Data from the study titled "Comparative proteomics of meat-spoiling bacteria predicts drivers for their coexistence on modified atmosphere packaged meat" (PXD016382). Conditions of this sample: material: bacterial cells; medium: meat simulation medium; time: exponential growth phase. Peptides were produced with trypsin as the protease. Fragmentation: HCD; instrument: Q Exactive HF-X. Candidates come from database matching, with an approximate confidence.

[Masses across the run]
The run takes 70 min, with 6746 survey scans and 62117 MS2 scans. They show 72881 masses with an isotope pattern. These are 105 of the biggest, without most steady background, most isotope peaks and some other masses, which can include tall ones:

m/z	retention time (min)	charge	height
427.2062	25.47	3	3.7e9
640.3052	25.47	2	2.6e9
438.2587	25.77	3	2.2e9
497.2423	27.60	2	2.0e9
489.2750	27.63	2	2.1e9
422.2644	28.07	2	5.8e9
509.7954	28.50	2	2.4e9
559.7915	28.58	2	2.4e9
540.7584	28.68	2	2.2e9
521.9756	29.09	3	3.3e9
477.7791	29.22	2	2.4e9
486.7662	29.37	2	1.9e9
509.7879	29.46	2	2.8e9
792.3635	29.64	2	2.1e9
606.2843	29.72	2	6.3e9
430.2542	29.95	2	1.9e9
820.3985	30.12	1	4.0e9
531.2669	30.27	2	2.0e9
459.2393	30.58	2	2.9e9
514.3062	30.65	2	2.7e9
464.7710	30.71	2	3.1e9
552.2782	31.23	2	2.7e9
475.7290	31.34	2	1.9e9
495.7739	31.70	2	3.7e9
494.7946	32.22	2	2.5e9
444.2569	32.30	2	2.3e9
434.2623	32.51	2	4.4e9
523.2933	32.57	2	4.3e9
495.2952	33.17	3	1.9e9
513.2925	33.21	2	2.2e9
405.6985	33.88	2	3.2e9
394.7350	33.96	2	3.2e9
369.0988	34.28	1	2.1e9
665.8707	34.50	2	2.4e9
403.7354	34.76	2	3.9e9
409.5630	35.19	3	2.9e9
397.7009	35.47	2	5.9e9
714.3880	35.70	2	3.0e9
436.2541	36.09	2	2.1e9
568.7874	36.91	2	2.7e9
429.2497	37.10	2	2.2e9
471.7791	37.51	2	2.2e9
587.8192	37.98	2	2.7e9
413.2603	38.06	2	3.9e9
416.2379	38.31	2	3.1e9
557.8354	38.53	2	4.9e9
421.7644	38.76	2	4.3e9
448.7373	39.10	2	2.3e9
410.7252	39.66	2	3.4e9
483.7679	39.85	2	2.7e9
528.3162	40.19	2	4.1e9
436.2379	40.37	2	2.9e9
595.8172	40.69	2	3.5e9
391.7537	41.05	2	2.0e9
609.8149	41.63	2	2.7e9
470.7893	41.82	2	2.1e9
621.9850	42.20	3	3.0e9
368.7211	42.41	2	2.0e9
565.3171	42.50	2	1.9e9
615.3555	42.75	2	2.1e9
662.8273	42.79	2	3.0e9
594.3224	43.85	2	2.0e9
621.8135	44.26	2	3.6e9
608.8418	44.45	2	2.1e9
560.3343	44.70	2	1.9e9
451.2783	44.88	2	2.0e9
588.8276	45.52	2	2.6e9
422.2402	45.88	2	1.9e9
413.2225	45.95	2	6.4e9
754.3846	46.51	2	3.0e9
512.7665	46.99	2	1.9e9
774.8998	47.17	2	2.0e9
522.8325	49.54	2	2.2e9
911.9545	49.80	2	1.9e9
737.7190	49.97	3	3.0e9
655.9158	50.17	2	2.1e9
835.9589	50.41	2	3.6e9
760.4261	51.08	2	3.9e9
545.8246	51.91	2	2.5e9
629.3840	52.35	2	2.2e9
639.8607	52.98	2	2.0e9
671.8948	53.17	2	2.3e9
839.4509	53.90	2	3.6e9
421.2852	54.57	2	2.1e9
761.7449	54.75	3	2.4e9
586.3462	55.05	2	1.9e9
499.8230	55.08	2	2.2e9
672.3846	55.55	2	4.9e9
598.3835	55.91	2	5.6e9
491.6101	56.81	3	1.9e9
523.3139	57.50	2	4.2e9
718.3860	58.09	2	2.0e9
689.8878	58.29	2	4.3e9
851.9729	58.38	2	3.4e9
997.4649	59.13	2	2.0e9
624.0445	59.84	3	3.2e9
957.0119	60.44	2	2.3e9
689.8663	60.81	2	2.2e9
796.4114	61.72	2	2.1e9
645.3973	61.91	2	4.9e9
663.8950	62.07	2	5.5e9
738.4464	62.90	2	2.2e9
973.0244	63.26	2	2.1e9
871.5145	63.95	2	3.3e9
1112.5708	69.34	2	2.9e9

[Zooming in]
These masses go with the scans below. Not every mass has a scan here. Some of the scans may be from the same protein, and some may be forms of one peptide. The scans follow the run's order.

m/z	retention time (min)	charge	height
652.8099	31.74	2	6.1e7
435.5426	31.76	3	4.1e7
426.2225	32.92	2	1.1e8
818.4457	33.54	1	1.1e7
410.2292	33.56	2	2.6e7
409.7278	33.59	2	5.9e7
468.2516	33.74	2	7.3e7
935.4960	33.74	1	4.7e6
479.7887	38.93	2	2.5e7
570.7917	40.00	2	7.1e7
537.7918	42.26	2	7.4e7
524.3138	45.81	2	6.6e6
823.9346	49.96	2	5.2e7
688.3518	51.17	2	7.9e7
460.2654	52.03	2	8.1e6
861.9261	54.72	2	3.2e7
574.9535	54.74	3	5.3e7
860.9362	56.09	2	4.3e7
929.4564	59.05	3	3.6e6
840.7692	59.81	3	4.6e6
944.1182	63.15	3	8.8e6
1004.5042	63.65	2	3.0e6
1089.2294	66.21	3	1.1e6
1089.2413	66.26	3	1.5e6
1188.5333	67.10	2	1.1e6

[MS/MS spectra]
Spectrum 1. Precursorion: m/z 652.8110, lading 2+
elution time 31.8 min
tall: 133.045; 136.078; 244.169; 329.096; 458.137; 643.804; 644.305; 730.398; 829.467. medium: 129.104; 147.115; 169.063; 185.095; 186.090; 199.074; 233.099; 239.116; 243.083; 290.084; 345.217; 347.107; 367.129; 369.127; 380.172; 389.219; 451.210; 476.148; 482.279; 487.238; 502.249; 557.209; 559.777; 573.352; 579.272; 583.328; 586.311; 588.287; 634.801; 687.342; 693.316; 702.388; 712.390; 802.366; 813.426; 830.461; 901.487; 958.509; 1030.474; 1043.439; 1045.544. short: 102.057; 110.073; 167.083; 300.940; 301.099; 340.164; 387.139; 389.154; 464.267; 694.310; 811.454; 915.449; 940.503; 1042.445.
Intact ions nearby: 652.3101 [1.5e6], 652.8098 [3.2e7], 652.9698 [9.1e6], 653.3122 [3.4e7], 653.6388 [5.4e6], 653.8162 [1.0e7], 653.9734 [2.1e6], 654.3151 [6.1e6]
Possible sequences:
  EGC[+57.0215]EVFTHTPK: 0.99
Protein: Peptidase M24 family protein (CKN69_12805, A0A2R8A2B5)
Ion assignments:
- y6, 730.398
- b3-H2O, 329.096
- y2, 244.169
- precursor-H2O^2+i, 644.305
- precursor-H2O^2, 643.804
- b4-H2O, 458.137
- imm C(cam), 133.045
- y7, 829.467
- y3, 345.217
- b3, 347.107
- y5, 583.328
- y8, 958.509
- internal-C[+57.0215]E, 290.084
- internal-FTHT, 487.238
- y6-H2O, 712.390
- y9^2, 559.777
- y1, 147.115
- y10^2, 588.287
- b4, 476.148
- b2-H2O, 169.063
- b9-H2O, 1043.439
- b5-H2O, 557.209
- y4, 482.279
- internal-TH, 239.116
- y1-H2O, 129.104
- y8-H2O, 940.503
- internal-C[+57.0215]EV, 389.154
- internal-THT, 340.164
- y7-H2O, 811.454
- a1, 102.057
- y4-H2O, 464.267
- imm H, 110.073
Probable second peptide in the scan: EMGSAQEALNQK, charge 2, m/z 653.32; its peaks: y3 389.219, y6 702.388, y8 901.487, y10 1045.544

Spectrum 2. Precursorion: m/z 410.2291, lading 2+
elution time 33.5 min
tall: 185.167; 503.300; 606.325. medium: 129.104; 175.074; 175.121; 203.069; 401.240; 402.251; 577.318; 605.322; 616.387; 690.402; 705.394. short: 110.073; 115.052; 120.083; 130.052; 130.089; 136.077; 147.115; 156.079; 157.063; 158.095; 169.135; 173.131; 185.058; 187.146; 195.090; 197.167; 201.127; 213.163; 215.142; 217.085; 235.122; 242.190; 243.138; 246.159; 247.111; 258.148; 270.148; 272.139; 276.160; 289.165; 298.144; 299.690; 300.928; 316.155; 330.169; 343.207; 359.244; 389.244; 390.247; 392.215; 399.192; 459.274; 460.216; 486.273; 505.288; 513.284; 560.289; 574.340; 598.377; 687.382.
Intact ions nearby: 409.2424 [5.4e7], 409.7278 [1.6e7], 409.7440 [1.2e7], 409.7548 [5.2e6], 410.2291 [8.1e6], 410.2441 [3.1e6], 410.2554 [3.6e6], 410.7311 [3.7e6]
Possible sequences:
  DSLTLNR selected as M+1: 0.99
Protein: Peptidase M24 family protein (CKN69_12805, A0A2R8A2B5)
Ion assignments:
- y4, 503.300
- y3, 402.251
- y5, 616.387
- a2, 175.074
- b2, 203.069
- y1, 175.121
- b3-H2O, 298.144
- y2, 289.165
- y2-NH3, 272.139
- y1-NH3, 158.095
- b2-H2O, 185.058
- b3, 316.155
- y5-H2O, 598.377
- y6-H2O^2, 343.207
- y4-NH3, 486.273
- y5-H2O^2, 299.690
- b4-H2O, 399.192

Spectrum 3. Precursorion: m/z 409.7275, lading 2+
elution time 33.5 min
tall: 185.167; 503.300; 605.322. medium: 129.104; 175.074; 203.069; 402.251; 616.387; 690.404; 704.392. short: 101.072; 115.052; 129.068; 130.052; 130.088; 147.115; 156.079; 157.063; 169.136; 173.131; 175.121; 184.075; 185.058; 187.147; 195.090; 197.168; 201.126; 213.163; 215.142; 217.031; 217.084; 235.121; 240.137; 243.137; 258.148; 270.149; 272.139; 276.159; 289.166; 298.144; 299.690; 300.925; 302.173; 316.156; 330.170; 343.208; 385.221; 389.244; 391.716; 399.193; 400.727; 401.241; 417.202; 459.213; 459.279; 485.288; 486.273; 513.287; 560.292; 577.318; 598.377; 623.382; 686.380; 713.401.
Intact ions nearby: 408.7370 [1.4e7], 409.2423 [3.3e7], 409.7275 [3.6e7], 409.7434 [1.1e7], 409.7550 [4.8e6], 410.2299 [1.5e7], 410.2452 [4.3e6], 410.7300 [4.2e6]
Possible sequences:
  DSLTLNR: 0.99
Protein: Peptidase M24 family protein (CKN69_12805, A0A2R8A2B5)
Ion assignments:
- y4, 503.300
- y3, 402.251
- y5, 616.387
- a2, 175.074
- b2, 203.069
- y1, 175.121
- b3-H2O, 298.144
- y2, 289.166
- y2-NH3, 272.139
- internal-SL-CO, 173.131
- internal-LT, 215.142
- internal-LT-CO, 187.147
- y5-H2O, 598.377
- b2-H2O, 185.058
- y6-H2O^2, 343.208
- b3, 316.156
- y4-NH3, 486.273
- y5-H2O^2, 299.690
- b4-H2O, 399.193
- internal-SL, 201.126
- y4-H2O, 485.288
- internal-SLT, 302.173
- y3-NH3, 385.221
- b4, 417.202

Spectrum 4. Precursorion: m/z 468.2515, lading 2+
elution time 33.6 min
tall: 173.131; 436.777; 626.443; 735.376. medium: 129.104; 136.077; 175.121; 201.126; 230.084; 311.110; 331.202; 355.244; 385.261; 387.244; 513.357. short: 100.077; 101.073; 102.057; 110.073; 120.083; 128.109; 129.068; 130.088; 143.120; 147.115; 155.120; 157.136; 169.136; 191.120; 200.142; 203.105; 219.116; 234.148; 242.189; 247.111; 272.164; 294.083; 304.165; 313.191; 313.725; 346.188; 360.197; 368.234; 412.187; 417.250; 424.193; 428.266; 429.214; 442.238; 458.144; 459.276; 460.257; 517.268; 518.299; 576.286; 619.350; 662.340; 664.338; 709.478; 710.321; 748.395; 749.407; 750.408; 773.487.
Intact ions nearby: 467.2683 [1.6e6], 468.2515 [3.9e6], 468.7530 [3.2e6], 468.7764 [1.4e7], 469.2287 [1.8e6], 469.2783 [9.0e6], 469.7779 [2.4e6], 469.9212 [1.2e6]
Possible sequences:
  TVAFGEPSK: 0.99
Protein: Peptidase M24 family protein (CKN69_12805, A0A2R8A2B5)
Ion assignments:
- a2, 173.131
- y7, 735.376
- y3, 331.202
- b2, 201.126
- y1-H2O, 129.104
- imm F, 120.083
- y6, 664.338
- y5, 517.268
- b3, 272.164
- y1, 147.115
- imm E, 102.057
- y3-H2O, 313.191
- y2, 234.148
- y1-NH3, 130.088
- y4-H2O, 442.238
Probable second peptide in the scan: YM[+15.9949]LKPLR, charge 2, m/z 468.78; its peaks: y1 175.121, b2 311.110, y3 385.261, b3 424.193, y4 513.357, y5 626.443

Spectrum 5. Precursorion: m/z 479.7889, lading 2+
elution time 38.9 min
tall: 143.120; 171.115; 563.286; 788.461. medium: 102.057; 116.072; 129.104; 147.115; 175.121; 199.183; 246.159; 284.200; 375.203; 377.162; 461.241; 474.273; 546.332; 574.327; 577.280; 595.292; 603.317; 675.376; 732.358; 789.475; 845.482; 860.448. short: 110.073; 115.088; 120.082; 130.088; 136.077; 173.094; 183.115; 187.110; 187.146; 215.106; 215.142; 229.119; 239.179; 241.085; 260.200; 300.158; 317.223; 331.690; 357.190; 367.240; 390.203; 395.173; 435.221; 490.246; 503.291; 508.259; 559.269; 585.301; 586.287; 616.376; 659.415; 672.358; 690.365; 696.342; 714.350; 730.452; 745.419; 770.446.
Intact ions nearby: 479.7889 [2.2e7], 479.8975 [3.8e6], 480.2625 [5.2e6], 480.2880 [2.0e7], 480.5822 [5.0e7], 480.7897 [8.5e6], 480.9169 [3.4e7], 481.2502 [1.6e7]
Possible sequences:
  AVLTLANEK: 0.99
Protein: Tetratricopeptide repeat protein (CKN69_11425, A0A7Z8CXN6)
Ion assignments:
- a2, 143.120
- b2, 171.115
- y7, 788.461
- y6, 675.376
- imm E, 102.057
- y5, 574.327
- b3, 284.200
- y4, 461.241
- y1, 147.115
- y1-H2O, 129.104
- y3, 390.203
- y7-H2O, 770.446
- b4-H2O, 367.240
- y1-NH3, 130.088

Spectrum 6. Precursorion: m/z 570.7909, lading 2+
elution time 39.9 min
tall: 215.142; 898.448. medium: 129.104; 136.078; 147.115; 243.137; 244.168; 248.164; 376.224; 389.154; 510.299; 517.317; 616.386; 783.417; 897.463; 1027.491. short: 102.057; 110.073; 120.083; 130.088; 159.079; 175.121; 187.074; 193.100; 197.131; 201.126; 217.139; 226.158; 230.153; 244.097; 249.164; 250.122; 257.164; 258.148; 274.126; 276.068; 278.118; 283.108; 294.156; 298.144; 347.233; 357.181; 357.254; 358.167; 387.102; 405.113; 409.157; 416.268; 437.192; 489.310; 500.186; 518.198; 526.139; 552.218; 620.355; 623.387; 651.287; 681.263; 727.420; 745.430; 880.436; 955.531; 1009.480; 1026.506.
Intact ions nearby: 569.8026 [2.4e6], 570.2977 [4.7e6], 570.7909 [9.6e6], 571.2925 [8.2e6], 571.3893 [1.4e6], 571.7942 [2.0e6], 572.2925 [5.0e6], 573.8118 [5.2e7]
Possible sequences:
  IEDC[+57.0215]LYVTK: 0.99
Protein: Peptidase M24 family protein (CKN69_12805, A0A2R8A2B5)
Ion assignments:
- a2, 215.142
- y7, 898.448
- b2, 243.137
- y8, 1027.491
- y1, 147.115
- y1-H2O, 129.104
- y2, 248.164
- internal-DC[+57.0215]L, 389.154
- y6, 783.417
- y4, 510.299
- imm Y, 136.078
- y3, 347.233
- internal-DC[+57.0215]LY, 552.218
- imm E, 102.057
- y1-NH3, 130.088
- y8-H2O, 1009.480
- y5, 623.387
- internal-DC[+57.0215], 276.068
- b3, 358.167
- internal-EDC[+57.0215]-H2O, 387.102
- y7-H2O, 880.436
- b4, 518.198
- internal-C[+57.0215]LY, 437.192
- internal-VT, 201.126
- internal-EDC[+57.0215], 405.113
- b4-H2O, 500.186
- y2-H2O, 230.153
- internal-C[+57.0215]L, 274.126
Probable second peptide in the scan: LENYMLTQK, charge 2, m/z 570.30; its peaks: b3 357.181, y3 376.224, y4 489.310, y5 620.355, b5 651.287, y7 897.463, y8 1026.506

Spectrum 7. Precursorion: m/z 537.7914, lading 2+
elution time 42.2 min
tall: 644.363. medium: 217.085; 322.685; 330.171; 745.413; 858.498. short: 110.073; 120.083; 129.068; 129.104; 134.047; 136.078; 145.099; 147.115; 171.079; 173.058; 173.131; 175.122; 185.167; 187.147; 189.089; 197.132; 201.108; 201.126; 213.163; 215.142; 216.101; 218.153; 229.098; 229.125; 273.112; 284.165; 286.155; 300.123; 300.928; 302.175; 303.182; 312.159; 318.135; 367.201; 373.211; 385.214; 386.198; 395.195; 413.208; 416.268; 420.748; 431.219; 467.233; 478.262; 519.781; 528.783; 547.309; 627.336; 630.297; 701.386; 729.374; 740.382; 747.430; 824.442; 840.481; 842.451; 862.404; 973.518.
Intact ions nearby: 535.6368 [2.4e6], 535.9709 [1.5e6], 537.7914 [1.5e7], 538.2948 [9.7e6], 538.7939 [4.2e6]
Possible sequences:
  TDLTPMIQR: 0.99
Protein: Peptidase M24 family protein (CKN69_12805, A0A2R8A2B5)
Ion assignments:
- y5, 644.363
- b2, 217.085
- y6, 745.413
- b3, 330.171
- y5^2, 322.685
- y7, 858.498
- internal-LT, 215.142
- a2, 189.089
- b4, 431.219
- y1, 175.122
- y4, 547.309
- b4-H2O, 413.208
- internal-LT-CO, 187.147
- y3, 416.268
- b3-H2O, 312.159
- y5-NH3, 627.336
- y2, 303.182
- y7-H2O^2, 420.748
- y6^2, 373.211
- a3, 302.175
- y8, 973.518
- y2-NH3, 286.155
- precursor-H2O^2, 528.783
- internal-LT-H2O, 197.132
- y8-H2O^2, 478.262
- y7-H2O, 840.481

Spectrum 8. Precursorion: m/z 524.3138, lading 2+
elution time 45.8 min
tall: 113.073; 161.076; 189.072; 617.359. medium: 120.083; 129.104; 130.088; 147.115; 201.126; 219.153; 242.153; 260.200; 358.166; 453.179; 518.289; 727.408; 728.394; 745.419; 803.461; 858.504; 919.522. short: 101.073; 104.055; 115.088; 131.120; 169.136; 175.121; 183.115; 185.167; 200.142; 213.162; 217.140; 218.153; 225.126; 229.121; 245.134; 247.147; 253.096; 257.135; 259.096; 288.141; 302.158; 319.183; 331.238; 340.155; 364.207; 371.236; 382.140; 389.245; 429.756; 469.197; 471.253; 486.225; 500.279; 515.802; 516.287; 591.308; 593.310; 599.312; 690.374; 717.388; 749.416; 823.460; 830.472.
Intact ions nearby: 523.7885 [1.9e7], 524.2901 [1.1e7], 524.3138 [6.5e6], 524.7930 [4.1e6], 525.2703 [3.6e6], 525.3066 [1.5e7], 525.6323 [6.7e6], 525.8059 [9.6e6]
Possible sequences:
  KGLMGMVLAK: 0.90
Protein: Tetratricopeptide repeat protein (CKN69_11425, A0A7Z8CXN6)
Ion assignments:
- y1-H2O, 129.104
- y1, 147.115
- y1-NH3, 130.088
- y9, 919.522
- y2-NH3, 201.126
- y2, 218.153
- b7, 717.388
- b8, 830.472
- imm M, 104.055
- precursor-NH3^2, 515.802
- y7, 749.416
- y3, 331.238
- y2-H2O, 200.142
Probable second peptide in the scan: GMLQVEELK, charge 2, m/z 523.79; its peaks: b2 189.072, y2 260.200, b3 302.158, y3 389.245, y4 518.289, y5 617.359, y6 745.419, y7 858.504

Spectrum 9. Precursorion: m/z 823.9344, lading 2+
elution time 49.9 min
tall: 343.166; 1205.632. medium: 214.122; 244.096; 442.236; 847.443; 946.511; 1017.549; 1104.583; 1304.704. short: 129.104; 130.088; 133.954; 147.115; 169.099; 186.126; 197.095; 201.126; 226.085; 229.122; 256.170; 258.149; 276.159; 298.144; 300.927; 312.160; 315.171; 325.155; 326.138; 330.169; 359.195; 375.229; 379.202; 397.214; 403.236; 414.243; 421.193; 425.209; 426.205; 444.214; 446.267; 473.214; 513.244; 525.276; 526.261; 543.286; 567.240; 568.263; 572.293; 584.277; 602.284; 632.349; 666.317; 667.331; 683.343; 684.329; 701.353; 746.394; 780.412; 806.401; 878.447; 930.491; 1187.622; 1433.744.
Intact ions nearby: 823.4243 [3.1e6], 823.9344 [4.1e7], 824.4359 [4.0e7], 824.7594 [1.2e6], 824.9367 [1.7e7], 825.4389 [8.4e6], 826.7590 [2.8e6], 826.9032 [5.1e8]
Possible sequences:
  VNEVTSAVTNWAVEK: 0.98
Protein: Peptidase M24 family protein (CKN69_12805, A0A2R8A2B5)
Ion assignments:
- b3, 343.166
- y11, 1205.632
- b2, 214.122
- y10, 1104.583
- y7, 847.443
- y8, 946.511
- internal-NE, 244.096
- y9, 1017.549
- y12, 1304.704
- b4, 442.236
- y4, 446.267
- b3-NH3, 326.138
- y3, 375.229
- b2-NH3, 197.095
- y6, 746.394
- y2, 276.159
- y5, 632.349
- a4, 414.243
- a3, 315.171
- internal-VT, 201.126
- y13, 1433.744
- b4-NH3, 425.209
- y2-H2O, 258.149
- internal-NEVT, 444.214
- y1, 147.115
- b3-H2O, 325.155
- b7, 701.353
- b7-H2O, 683.343
- b5, 543.286
- a2, 186.126
- b5-H2O, 525.276
- internal-EVT-H2O, 312.160
- internal-NE-H2O, 226.085
- y1-H2O, 129.104
- b7-NH3, 684.329
- y11-H2O, 1187.622
- internal-EV, 229.122
- b5-NH3, 526.261
- y1-NH3, 130.088
- internal-VTSA, 359.195
- internal-EVT, 330.169

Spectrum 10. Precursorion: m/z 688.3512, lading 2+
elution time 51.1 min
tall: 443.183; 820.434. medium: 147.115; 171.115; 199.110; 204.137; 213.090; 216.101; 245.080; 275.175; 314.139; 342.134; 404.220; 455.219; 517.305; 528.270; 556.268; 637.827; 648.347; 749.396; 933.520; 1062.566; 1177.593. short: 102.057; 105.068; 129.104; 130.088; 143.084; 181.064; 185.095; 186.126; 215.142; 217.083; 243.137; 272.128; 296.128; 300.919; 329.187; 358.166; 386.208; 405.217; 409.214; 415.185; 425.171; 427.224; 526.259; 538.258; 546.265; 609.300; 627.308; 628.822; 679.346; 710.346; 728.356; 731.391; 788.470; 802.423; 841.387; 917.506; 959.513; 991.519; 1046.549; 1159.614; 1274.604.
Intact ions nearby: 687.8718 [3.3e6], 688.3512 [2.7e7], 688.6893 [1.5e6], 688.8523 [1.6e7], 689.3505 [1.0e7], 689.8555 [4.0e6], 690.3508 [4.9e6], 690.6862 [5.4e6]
Possible sequences:
  TPDEIATMIEAGK: 0.99
Protein: Peptidase M24 family protein (CKN69_12805, A0A2R8A2B5)
Ion assignments:
- y8, 820.434
- b4, 443.183
- y9, 933.520
- a2, 171.115
- y3, 275.175
- internal-PDE, 342.134
- y7, 749.396
- y12^2, 637.827
- y11, 1177.593
- b3, 314.139
- internal-PD, 213.090
- y4, 404.220
- y2, 204.137
- b2, 199.110
- y10, 1062.566
- internal-PDEI, 455.219
- y6, 648.347
- a5, 528.270
- y5, 517.305
- y1, 147.115
- b5, 556.268
- internal-DE, 245.080
- y1-H2O, 129.104
- a4, 415.185
- precursor-H2O^2, 679.346
- b3-H2O, 296.128
- b4-H2O, 425.171
- internal-EI, 243.137
- y4-H2O, 386.208
- b6, 627.308
- y12-H2O^2, 628.822
- b5-H2O, 538.258
- b6-H2O, 609.300
- internal-PDEIA, 526.259
- y1-NH3, 130.088
- y2-H2O, 186.126
- internal-DEI, 358.166
- internal-PD-CO, 185.095
- b8-H2O, 841.387
- imm E, 102.057
- internal-EI-CO, 215.142
- internal-DE-CO, 217.083
- y7-H2O, 731.391
- b7-H2O, 710.346
- y8-H2O, 802.423
- b7, 728.356

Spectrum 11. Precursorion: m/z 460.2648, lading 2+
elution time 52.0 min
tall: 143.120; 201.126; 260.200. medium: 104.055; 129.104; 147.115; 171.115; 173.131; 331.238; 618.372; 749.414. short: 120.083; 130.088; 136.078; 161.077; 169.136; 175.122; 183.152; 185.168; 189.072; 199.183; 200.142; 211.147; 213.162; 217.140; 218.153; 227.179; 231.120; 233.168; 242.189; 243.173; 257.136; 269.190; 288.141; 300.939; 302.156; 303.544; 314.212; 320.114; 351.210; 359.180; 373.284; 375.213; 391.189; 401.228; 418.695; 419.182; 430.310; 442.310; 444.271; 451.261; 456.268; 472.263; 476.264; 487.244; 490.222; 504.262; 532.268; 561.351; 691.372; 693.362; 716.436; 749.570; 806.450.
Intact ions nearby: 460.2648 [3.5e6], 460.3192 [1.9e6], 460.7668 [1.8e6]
Compared with scan 8, this peptide measures about 128.10 Da lighter. Shared peaks include that scan's y1, y2, y3 and y7.
Possible sequences:
  GLMGMVLAK: 0.99
Protein: Tetratricopeptide repeat protein (CKN69_11425, A0A7Z8CXN6)
Ion assignments:
- a2, 143.120
- y2-NH3, 201.126
- y6, 618.372
- y1, 147.115
- y7, 749.414
- imm M, 104.055
- y1-H2O, 129.104
- b2, 171.115
- y3, 331.238
- y3-NH3, 314.212
- y2, 218.153
- y1-NH3, 130.088
- internal-GMV, 288.141
- y4, 430.310
- internal-MGM, 320.114
- y5, 561.351
- internal-GMVL, 401.228
- internal-MGMV, 419.182
- internal-MG, 189.072
- b4, 359.180
- y2-H2O, 200.142
- y7^2, 375.213
- precursor-H2O^2, 451.261
- b3, 302.156
- b5, 490.222
- internal-MG-CO, 161.077
- internal-MV, 231.120
- internal-VL, 213.162
- internal-VL-CO, 185.168

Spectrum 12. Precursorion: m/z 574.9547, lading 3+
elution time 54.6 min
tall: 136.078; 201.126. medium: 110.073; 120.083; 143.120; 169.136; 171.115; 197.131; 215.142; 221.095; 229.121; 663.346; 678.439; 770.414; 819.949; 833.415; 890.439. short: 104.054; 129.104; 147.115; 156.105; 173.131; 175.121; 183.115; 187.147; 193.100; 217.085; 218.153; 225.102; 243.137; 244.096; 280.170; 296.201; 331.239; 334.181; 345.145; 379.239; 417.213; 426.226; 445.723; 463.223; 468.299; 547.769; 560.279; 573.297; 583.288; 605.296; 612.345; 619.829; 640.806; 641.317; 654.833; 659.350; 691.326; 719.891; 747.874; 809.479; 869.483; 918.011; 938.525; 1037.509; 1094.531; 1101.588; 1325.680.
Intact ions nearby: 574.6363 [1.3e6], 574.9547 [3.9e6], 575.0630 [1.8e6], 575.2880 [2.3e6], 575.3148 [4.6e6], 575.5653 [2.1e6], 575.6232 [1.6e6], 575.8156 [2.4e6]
Possible sequences:
  DIITDAGFGPYFNHR: 0.99
Protein: Peptidase M24 family protein (CKN69_12805, A0A2R8A2B5)
Ion assignments:
- a2, 201.126
- imm Y, 136.078
- b9, 890.439
- imm H, 110.073
- b2, 229.121
- imm F, 120.083
- b8, 833.415
- internal-IT-H2O, 197.131
- internal-IT, 215.142
- y7^2, 445.723
- internal-IT-CO, 187.147
- y9, 1094.531
- y12^2, 691.326
- y10^2, 583.288
- y6^2, 417.213
- y4, 573.297
- y1, 175.121
- internal-TD, 217.085
- y3, 426.226
- y8, 1037.509
- y9^2, 547.769
- y11^2, 640.806
- y13^2, 747.874
- internal-DAG, 244.096
- internal-TDAG, 345.145

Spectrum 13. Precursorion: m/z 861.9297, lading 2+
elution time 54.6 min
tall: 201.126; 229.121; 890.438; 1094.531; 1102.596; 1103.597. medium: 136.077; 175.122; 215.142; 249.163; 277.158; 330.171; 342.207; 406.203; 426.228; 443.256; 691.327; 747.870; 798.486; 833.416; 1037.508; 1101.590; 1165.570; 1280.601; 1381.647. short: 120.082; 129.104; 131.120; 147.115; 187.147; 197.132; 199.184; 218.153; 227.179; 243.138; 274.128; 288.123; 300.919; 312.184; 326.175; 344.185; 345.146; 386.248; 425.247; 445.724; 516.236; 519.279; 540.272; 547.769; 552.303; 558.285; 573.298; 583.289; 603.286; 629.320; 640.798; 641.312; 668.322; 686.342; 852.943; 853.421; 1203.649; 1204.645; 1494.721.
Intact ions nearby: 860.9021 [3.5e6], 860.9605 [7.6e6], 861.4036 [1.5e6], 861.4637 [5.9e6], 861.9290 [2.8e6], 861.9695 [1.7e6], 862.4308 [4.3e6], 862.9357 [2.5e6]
Same neutral mass as scan 12, in a different charge state and at about the same time. The peaks in common include scan 12's y7^2, y8, y9, y9^2, y10^2, y11^2, y12^2 and y13^2.
Possible sequences:
  DIITDAGFGPYFNHR: 0.99
Protein: Peptidase M24 family protein (CKN69_12805, A0A2R8A2B5)
Ion assignments:
- b2, 229.121
- b9, 890.438
- a2, 201.126
- y9, 1094.531
- y12, 1381.647
- b8, 833.416
- y10, 1165.570
- b3, 342.207
- y11, 1280.601
- imm Y, 136.077
- y8, 1037.508
- y1, 175.122
- internal-IT, 215.142
- y12^2, 691.327
- y3, 426.228
- y13^2, 747.870
- internal-ITD, 330.171
- b4, 443.256
- imm F, 120.082
- y10^2, 583.289
- b7, 686.342
- y4, 573.298
- b5-H2O, 540.272
- y2, 312.184
- y7^2, 445.724
- b5, 558.285
- b4-H2O, 425.247
- precursor-NH3^2, 853.421
- y11^2, 640.798
- b6, 629.320
- internal-TDAG, 345.146
- internal-IT-H2O, 197.132
- internal-IT-CO, 187.147
- internal-II, 227.179
- y9^2, 547.769
- internal-TDA, 288.123
- y13, 1494.721
- internal-II-CO, 199.184

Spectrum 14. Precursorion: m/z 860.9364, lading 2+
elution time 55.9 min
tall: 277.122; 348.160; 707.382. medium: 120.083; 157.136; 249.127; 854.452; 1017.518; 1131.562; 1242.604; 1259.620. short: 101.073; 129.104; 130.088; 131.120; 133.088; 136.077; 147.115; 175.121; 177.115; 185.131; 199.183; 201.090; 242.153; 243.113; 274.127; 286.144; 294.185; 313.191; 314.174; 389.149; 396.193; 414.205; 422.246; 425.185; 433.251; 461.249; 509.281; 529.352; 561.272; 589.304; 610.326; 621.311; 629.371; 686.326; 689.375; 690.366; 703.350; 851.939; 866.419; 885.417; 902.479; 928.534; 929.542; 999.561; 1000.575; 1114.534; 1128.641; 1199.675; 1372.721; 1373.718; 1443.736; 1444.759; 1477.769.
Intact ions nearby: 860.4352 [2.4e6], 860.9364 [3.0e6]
Possible sequences:
  FEALQNYFPTSQFK selected as M+1: 0.99
Protein: Peptidase M24 family protein (CKN69_12805, A0A2R8A2B5)
Ion assignments:
- y6, 707.382
- b3, 348.160
- b2, 277.122
- y7, 854.452
- imm F, 120.083
- y9, 1131.562
- a2, 249.127
- y8, 1017.518
- y10-NH3, 1242.604
- y10, 1259.620
- internal-AL-CO, 157.136
- internal-LQ, 242.153
- y4, 509.281
- imm Y, 136.077
- y1, 147.115
- internal-AL, 185.131
- y2, 294.185
- b4, 461.249
- a4, 433.251
- imm Q, 101.073
- y1-H2O, 129.104
- internal-PTSQF, 561.272
- internal-PTSQ, 414.205
- internal-ALQ, 313.191
- y5, 610.326
- b6-NH3, 686.326
- y3, 422.246
- y10-H2O^2, 621.311
- y6-H2O, 689.375
- y12, 1443.736
- b5, 589.304
- y9-NH3, 1114.534
- internal-EAL, 314.174
- internal-PTS, 286.144
- internal-NYF, 425.185
- internal-QN, 243.113
- b7, 866.419
- internal-EA, 201.090
- b6, 703.350
- y1-NH3, 130.088

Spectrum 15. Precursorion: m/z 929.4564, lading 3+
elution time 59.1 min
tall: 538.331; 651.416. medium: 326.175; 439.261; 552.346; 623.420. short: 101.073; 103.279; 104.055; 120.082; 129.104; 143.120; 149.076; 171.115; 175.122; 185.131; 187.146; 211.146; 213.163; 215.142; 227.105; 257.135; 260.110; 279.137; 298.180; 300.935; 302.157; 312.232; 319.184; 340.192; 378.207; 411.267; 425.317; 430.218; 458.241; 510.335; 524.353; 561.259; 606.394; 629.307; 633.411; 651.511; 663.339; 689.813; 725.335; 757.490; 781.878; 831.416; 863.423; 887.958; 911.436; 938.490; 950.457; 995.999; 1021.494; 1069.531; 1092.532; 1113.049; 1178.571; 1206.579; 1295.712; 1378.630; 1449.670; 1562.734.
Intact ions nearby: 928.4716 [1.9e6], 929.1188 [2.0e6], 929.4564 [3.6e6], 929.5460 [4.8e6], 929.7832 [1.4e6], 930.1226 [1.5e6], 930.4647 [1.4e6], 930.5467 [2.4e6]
Possible sequences:
  GIMQMSFDTIVLAGDNAASPHGNPGER selected as M+1: 0.99
Protein: Peptidase M24 family protein (CKN69_12805, A0A2R8A2B5)
Ion assignments:
- y8, 863.423
- imm M, 104.055
- y22^2, 1113.049
- y4, 458.241
- a2, 143.120
- y17^2, 831.416
- y15^2, 725.335
- y14, 1378.630
- y15, 1449.670
- y23^2, 1178.571
- y16^2, 781.878
- y9, 950.457
- b3, 302.157
- b2, 171.115
- y6, 629.307
- y14^2, 689.813
- y21^2, 1069.531
- y1, 175.122
- y10, 1021.494
- y20^2, 995.999
- b4, 430.218
- y12, 1206.579
- imm Q, 101.073
- imm F, 120.082
- y18^2, 887.958
- y19^2, 938.490
- b5, 561.259
- y11, 1092.532

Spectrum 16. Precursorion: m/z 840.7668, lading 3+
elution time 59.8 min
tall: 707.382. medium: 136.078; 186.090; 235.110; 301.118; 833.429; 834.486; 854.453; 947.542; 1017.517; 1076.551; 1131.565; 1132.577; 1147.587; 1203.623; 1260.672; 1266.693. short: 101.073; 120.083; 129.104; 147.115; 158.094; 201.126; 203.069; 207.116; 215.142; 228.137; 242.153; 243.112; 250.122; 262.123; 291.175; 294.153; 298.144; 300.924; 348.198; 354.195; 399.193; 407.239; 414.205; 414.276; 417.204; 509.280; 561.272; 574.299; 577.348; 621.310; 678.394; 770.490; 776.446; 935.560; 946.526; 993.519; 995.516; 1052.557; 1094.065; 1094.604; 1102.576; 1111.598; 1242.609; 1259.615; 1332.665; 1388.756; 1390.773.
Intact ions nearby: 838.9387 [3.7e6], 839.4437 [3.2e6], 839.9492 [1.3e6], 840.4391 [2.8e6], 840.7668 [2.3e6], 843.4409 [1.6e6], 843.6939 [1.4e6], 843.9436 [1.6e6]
Possible sequences:
  DSLTLNRFEALQNYFPTSQFK selected as M+1: 0.99
Protein: Peptidase M24 family protein (CKN69_12805, A0A2R8A2B5)
Ion assignments:
- y6, 707.382
- y7, 854.453
- b10, 1147.587
- b11, 1260.672
- y9+i, 1132.577
- y9, 1131.565
- imm Y, 136.078
- b9, 1076.551
- b14^2, 833.429
- y8, 1017.517
- imm F, 120.083
- internal-LN, 228.137
- y6^2, 354.195
- y1, 147.115
- b3-H2O, 298.144
- internal-PTSQ, 414.205
- y4, 509.280
- b4, 417.204
- internal-QN, 243.112
- y18^2, 1102.576
- internal-LQ, 242.153
- imm Q, 101.073
- b2, 203.069
- b10^2, 574.299
- b4-H2O, 399.193
- internal-PTSQF, 561.272
- internal-SL, 201.126
- y10, 1259.615
- y18-NH3^2, 1094.065
- internal-LT, 215.142
- y1-H2O, 129.104
- y10-H2O^2, 621.310
- y16^2, 995.516

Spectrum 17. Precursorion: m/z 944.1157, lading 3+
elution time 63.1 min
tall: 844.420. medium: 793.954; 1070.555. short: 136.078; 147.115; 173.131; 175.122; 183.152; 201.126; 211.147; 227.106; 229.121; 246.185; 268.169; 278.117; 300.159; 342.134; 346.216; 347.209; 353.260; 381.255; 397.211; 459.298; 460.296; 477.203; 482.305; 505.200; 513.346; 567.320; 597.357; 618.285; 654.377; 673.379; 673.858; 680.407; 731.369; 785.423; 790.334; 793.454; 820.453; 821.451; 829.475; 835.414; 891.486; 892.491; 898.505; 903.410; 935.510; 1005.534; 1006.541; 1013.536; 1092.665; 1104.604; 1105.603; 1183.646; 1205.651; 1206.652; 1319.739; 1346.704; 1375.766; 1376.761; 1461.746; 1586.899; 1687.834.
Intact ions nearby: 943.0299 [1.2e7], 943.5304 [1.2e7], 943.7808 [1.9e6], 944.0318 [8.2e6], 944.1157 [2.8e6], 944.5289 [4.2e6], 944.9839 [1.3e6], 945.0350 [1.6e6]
Possible sequences:
  EIDTHPENMDSYYNLATMLMLAQK selected as M+2: 0.40
  EIDTHPEN[+0.9840]MDSYYNLATMLMLAQK selected as M+1: 0.10
  EIDTHPENMDSYYN[+0.9840]LATMLMLAQK selected as M+1: 0.10
A deamidated peptide is hard to tell from a heavier isotope of the unmodified one.
Protein: a variant or close relative of Tetratricopeptide repeat protein (CKN69_11425, A0A7Z8CXN6), if the peptide is right
Ion assignments, taking the likeliest candidate:
- y9, 1006.541
- imm Y, 136.078
- y8, 935.510
- y1, 147.115
- y4, 459.298

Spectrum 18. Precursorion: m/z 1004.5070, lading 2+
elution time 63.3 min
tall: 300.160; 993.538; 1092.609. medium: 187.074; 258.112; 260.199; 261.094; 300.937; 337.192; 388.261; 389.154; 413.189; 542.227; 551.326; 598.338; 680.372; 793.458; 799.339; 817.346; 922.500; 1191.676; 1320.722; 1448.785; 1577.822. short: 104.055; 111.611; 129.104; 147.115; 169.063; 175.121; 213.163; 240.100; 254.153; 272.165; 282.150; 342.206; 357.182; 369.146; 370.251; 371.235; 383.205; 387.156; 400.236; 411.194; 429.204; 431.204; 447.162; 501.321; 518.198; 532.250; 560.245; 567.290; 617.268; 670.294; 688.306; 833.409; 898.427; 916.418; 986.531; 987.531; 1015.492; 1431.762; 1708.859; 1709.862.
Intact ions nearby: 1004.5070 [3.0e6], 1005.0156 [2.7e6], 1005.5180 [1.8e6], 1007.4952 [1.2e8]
Possible sequences:
  EGIMEQEVVAEIEYQLK: 0.90
Protein: Peptidase M24 family protein (CKN69_12805, A0A2R8A2B5)
Ion assignments:
- y9, 1092.609
- y8, 993.538
- b3, 300.160
- y10, 1191.676
- y11, 1320.722
- y4, 551.326
- y7, 922.500
- y5, 680.372
- internal-ME, 261.094
- y12, 1448.785
- b7-H2O, 799.339
- b2, 187.074
- y6, 793.458
- internal-EQ, 258.112
- y13, 1577.822
- y3, 388.261
- b4-H2O, 413.189
- internal-MEQ, 389.154
- y2, 260.199
- b7, 817.346
- y12-NH3, 1431.762
- b6, 688.306
- b8, 916.418
- internal-QEV, 357.182
- internal-MEQE, 518.198
- y1, 147.115
- b5, 560.245
- b4, 431.204
- b3-H2O, 282.150
- imm M, 104.055
- internal-EQ-H2O, 240.100
- a5, 532.250
- a3, 272.165
- y3-H2O, 370.251
- internal-EQE, 387.156
- y14+i, 1709.862
- b9, 1015.492
- b6-H2O, 670.294
- internal-EQE-H2O, 369.146
- y1-H2O, 129.104
- b2-H2O, 169.063
- y14, 1708.859
- y3-NH3, 371.235

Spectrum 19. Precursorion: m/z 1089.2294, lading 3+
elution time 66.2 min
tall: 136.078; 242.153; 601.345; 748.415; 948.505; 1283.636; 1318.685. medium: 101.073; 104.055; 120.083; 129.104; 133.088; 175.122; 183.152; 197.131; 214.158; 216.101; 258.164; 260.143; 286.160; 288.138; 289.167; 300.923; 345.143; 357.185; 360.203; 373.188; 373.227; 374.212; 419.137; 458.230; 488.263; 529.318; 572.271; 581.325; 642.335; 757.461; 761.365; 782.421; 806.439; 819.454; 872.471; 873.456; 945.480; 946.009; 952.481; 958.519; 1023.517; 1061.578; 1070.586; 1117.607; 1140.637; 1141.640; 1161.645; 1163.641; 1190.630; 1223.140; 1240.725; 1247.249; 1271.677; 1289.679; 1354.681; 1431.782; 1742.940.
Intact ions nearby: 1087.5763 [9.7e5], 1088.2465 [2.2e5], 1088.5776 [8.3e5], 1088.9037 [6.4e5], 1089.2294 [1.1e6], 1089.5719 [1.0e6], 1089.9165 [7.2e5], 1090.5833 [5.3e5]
Possible sequences:
  SQELNPIYYQQNLNQLQEIEAFLQANR selected as M+1: 0.80
  SQELNPIYYQQN[+0.9840]LNQLQEIEAFLQANR: 0.10
  SQELNPIYYQQNLN[+0.9840]QLQEIEAFLQANR: 0.05
A deamidated peptide is hard to tell from a heavier isotope of the unmodified one.
Protein: Tetratricopeptide repeat protein (CKN69_11425, A0A7Z8CXN6)
Ion assignments, taking the likeliest candidate:
- y8, 948.505
- y6, 748.415
- imm Y, 136.078
- y5, 601.345
- y11, 1318.685
- b3, 345.143
- y7, 819.454
- y10, 1190.630
- y4, 488.263
- y9, 1061.578
- y3, 360.203
- b2, 216.101
- b8, 945.480
- y1, 175.122
- imm F, 120.083
- b5, 572.271
- y21-H2O^2, 1289.679
- imm Q, 101.073
- y2, 289.167
- y12, 1431.782
- b7, 782.421
- internal-PIY, 374.212
- b4, 458.230

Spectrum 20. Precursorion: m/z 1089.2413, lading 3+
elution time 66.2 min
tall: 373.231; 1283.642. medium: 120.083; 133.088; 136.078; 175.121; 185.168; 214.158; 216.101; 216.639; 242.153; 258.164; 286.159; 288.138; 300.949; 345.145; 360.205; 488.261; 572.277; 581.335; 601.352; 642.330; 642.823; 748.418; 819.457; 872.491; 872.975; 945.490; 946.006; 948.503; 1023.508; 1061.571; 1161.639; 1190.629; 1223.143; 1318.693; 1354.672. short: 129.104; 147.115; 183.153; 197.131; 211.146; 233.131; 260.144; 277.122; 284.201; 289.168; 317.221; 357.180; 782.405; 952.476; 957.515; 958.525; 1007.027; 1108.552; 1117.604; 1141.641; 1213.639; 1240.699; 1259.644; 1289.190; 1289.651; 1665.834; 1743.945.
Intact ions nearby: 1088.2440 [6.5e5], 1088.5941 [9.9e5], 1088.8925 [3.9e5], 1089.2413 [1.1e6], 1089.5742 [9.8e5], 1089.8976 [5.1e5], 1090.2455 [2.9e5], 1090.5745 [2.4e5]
Possible sequences:
  SQELNPIYYQQNLNQLQEIEAFLQANR selected as M+1: 0.70
  SQELNPIYYQQNLN[+0.9840]QLQEIEAFLQANR: 0.05
  SQELNPIYYQQN[+0.9840]LNQLQEIEAFLQANR: 0.05
A deamidated peptide is hard to tell from a heavier isotope of the unmodified one.
Protein: Tetratricopeptide repeat protein (CKN69_11425, A0A7Z8CXN6)
Ion assignments, taking the likeliest candidate:
- y8, 948.503
- y7, 819.457
- y11, 1318.693
- b3, 345.145
- y6, 748.418
- y9, 1061.571
- y3, 360.205
- y5, 601.352
- y10, 1190.629
- y4, 488.261
- imm Y, 136.078
- y1, 175.121
- b5, 572.277
- b2, 216.101
- b8, 945.490
- imm F, 120.083
- y21-H2O^2, 1289.651
- y2, 289.168
- internal-ELN, 357.180
- b7, 782.405
- b9, 1108.552

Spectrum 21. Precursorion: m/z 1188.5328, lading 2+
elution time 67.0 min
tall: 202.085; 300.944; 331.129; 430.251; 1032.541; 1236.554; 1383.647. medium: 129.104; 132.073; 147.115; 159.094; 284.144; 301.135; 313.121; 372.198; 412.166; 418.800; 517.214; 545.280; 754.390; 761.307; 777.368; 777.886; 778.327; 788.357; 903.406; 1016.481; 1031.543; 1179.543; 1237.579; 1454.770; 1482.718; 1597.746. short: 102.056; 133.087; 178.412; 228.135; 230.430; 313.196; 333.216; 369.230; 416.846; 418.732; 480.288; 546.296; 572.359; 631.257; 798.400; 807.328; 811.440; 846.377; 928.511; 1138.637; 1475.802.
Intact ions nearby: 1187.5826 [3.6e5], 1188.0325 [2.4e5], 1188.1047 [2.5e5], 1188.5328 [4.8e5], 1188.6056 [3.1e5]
Possible sequences:
  NSEWNFDVFGYLDNEDPWK selected as M+1: 0.99
Protein: Peptidase M24 family protein (CKN69_12805, A0A2R8A2B5)
Ion assignments:
- y3, 430.251
- b2, 202.085
- y11, 1383.647
- b3, 331.129
- y10, 1236.554
- y8, 1016.481
- y7, 903.406
- y9, 1179.543
- b6-NH3, 761.307
- imm W, 159.094
- b6, 778.327
- y12, 1482.718
- b4, 517.214
- y13, 1597.746
- y6, 788.357
- internal-WN, 301.135
- y1, 147.115
- b3-H2O, 313.121
- internal-PW, 284.144
- y4, 545.280
- y1-H2O, 129.104
- imm E, 102.056
- b5, 631.257

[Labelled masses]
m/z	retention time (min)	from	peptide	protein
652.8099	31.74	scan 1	EGC[+57.0215]EVFTHTPK	Peptidase M24 family protein (A0A2R8A2B5)
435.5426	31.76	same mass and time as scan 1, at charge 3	EGC[+57.0215]EVFTHTPK	Peptidase M24 family protein (A0A2R8A2B5)
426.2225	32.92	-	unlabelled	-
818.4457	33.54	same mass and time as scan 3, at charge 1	DSLTLNR	Peptidase M24 family protein (A0A2R8A2B5)
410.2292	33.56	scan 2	DSLTLNR selected as M+1	Peptidase M24 family protein (A0A2R8A2B5)
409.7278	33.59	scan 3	DSLTLNR	Peptidase M24 family protein (A0A2R8A2B5)
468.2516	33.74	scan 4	TVAFGEPSK	Peptidase M24 family protein (A0A2R8A2B5)
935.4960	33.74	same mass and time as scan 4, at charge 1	TVAFGEPSK	Peptidase M24 family protein (A0A2R8A2B5)
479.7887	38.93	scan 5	AVLTLANEK	Tetratricopeptide repeat protein (A0A7Z8CXN6)
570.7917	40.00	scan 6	IEDC[+57.0215]LYVTK	Peptidase M24 family protein (A0A2R8A2B5)
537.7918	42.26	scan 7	TDLTPMIQR	Peptidase M24 family protein (A0A2R8A2B5)
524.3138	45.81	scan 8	KGLMGMVLAK	Tetratricopeptide repeat protein (A0A7Z8CXN6)
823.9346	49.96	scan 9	VNEVTSAVTNWAVEK	Peptidase M24 family protein (A0A2R8A2B5)
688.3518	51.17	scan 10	TPDEIATMIEAGK	Peptidase M24 family protein (A0A2R8A2B5)
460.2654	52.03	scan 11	GLMGMVLAK	Tetratricopeptide repeat protein (A0A7Z8CXN6)
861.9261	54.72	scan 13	DIITDAGFGPYFNHR	Peptidase M24 family protein (A0A2R8A2B5)
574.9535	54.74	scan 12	DIITDAGFGPYFNHR	Peptidase M24 family protein (A0A2R8A2B5)
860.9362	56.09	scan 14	FEALQNYFPTSQFK selected as M+1	Peptidase M24 family protein (A0A2R8A2B5)
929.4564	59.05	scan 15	GIMQMSFDTIVLAGDNAASPHGNPGER selected as M+1	Peptidase M24 family protein (A0A2R8A2B5)
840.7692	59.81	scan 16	DSLTLNRFEALQNYFPTSQFK selected as M+1	Peptidase M24 family protein (A0A2R8A2B5)
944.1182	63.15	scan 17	EIDTHPENMDSYYNLATMLMLAQK selected as M+2 (only a guess)	a variant or close relative of Tetratricopeptide repeat protein (A0A7Z8CXN6), if the peptide is right
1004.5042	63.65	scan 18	EGIMEQEVVAEIEYQLK	Peptidase M24 family protein (A0A2R8A2B5)
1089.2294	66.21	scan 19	SQELNPIYYQQNLNQLQEIEAFLQANR selected as M+1 (uncertain)	Tetratricopeptide repeat protein (A0A7Z8CXN6)
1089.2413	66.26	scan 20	SQELNPIYYQQNLNQLQEIEAFLQANR selected as M+1 (uncertain)	Tetratricopeptide repeat protein (A0A7Z8CXN6)
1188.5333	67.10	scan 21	NSEWNFDVFGYLDNEDPWK selected as M+1	Peptidase M24 family protein (A0A2R8A2B5)

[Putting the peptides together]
- Scans 1, 2, 3, 4, 6, 7, 9, 10, 12, 13, 14, 15, 16, 18 and 21: 13 peptides of Peptidase M24 family protein (CKN69_12805, A0A2R8A2B5). These scans cover residues 67-85, 91-135, 141-153, 168-184, 187-213, 239-247, 282-296 and 341-360 of its 365 residues.
- Scans 5, 8, 11, 19 and 20: 4 peptides of Tetratricopeptide repeat protein (CKN69_11425, A0A7Z8CXN6). These scans cover residues 55-63, 177-186 and 198-224 of its 226 residues. Scan 17 may belong here too.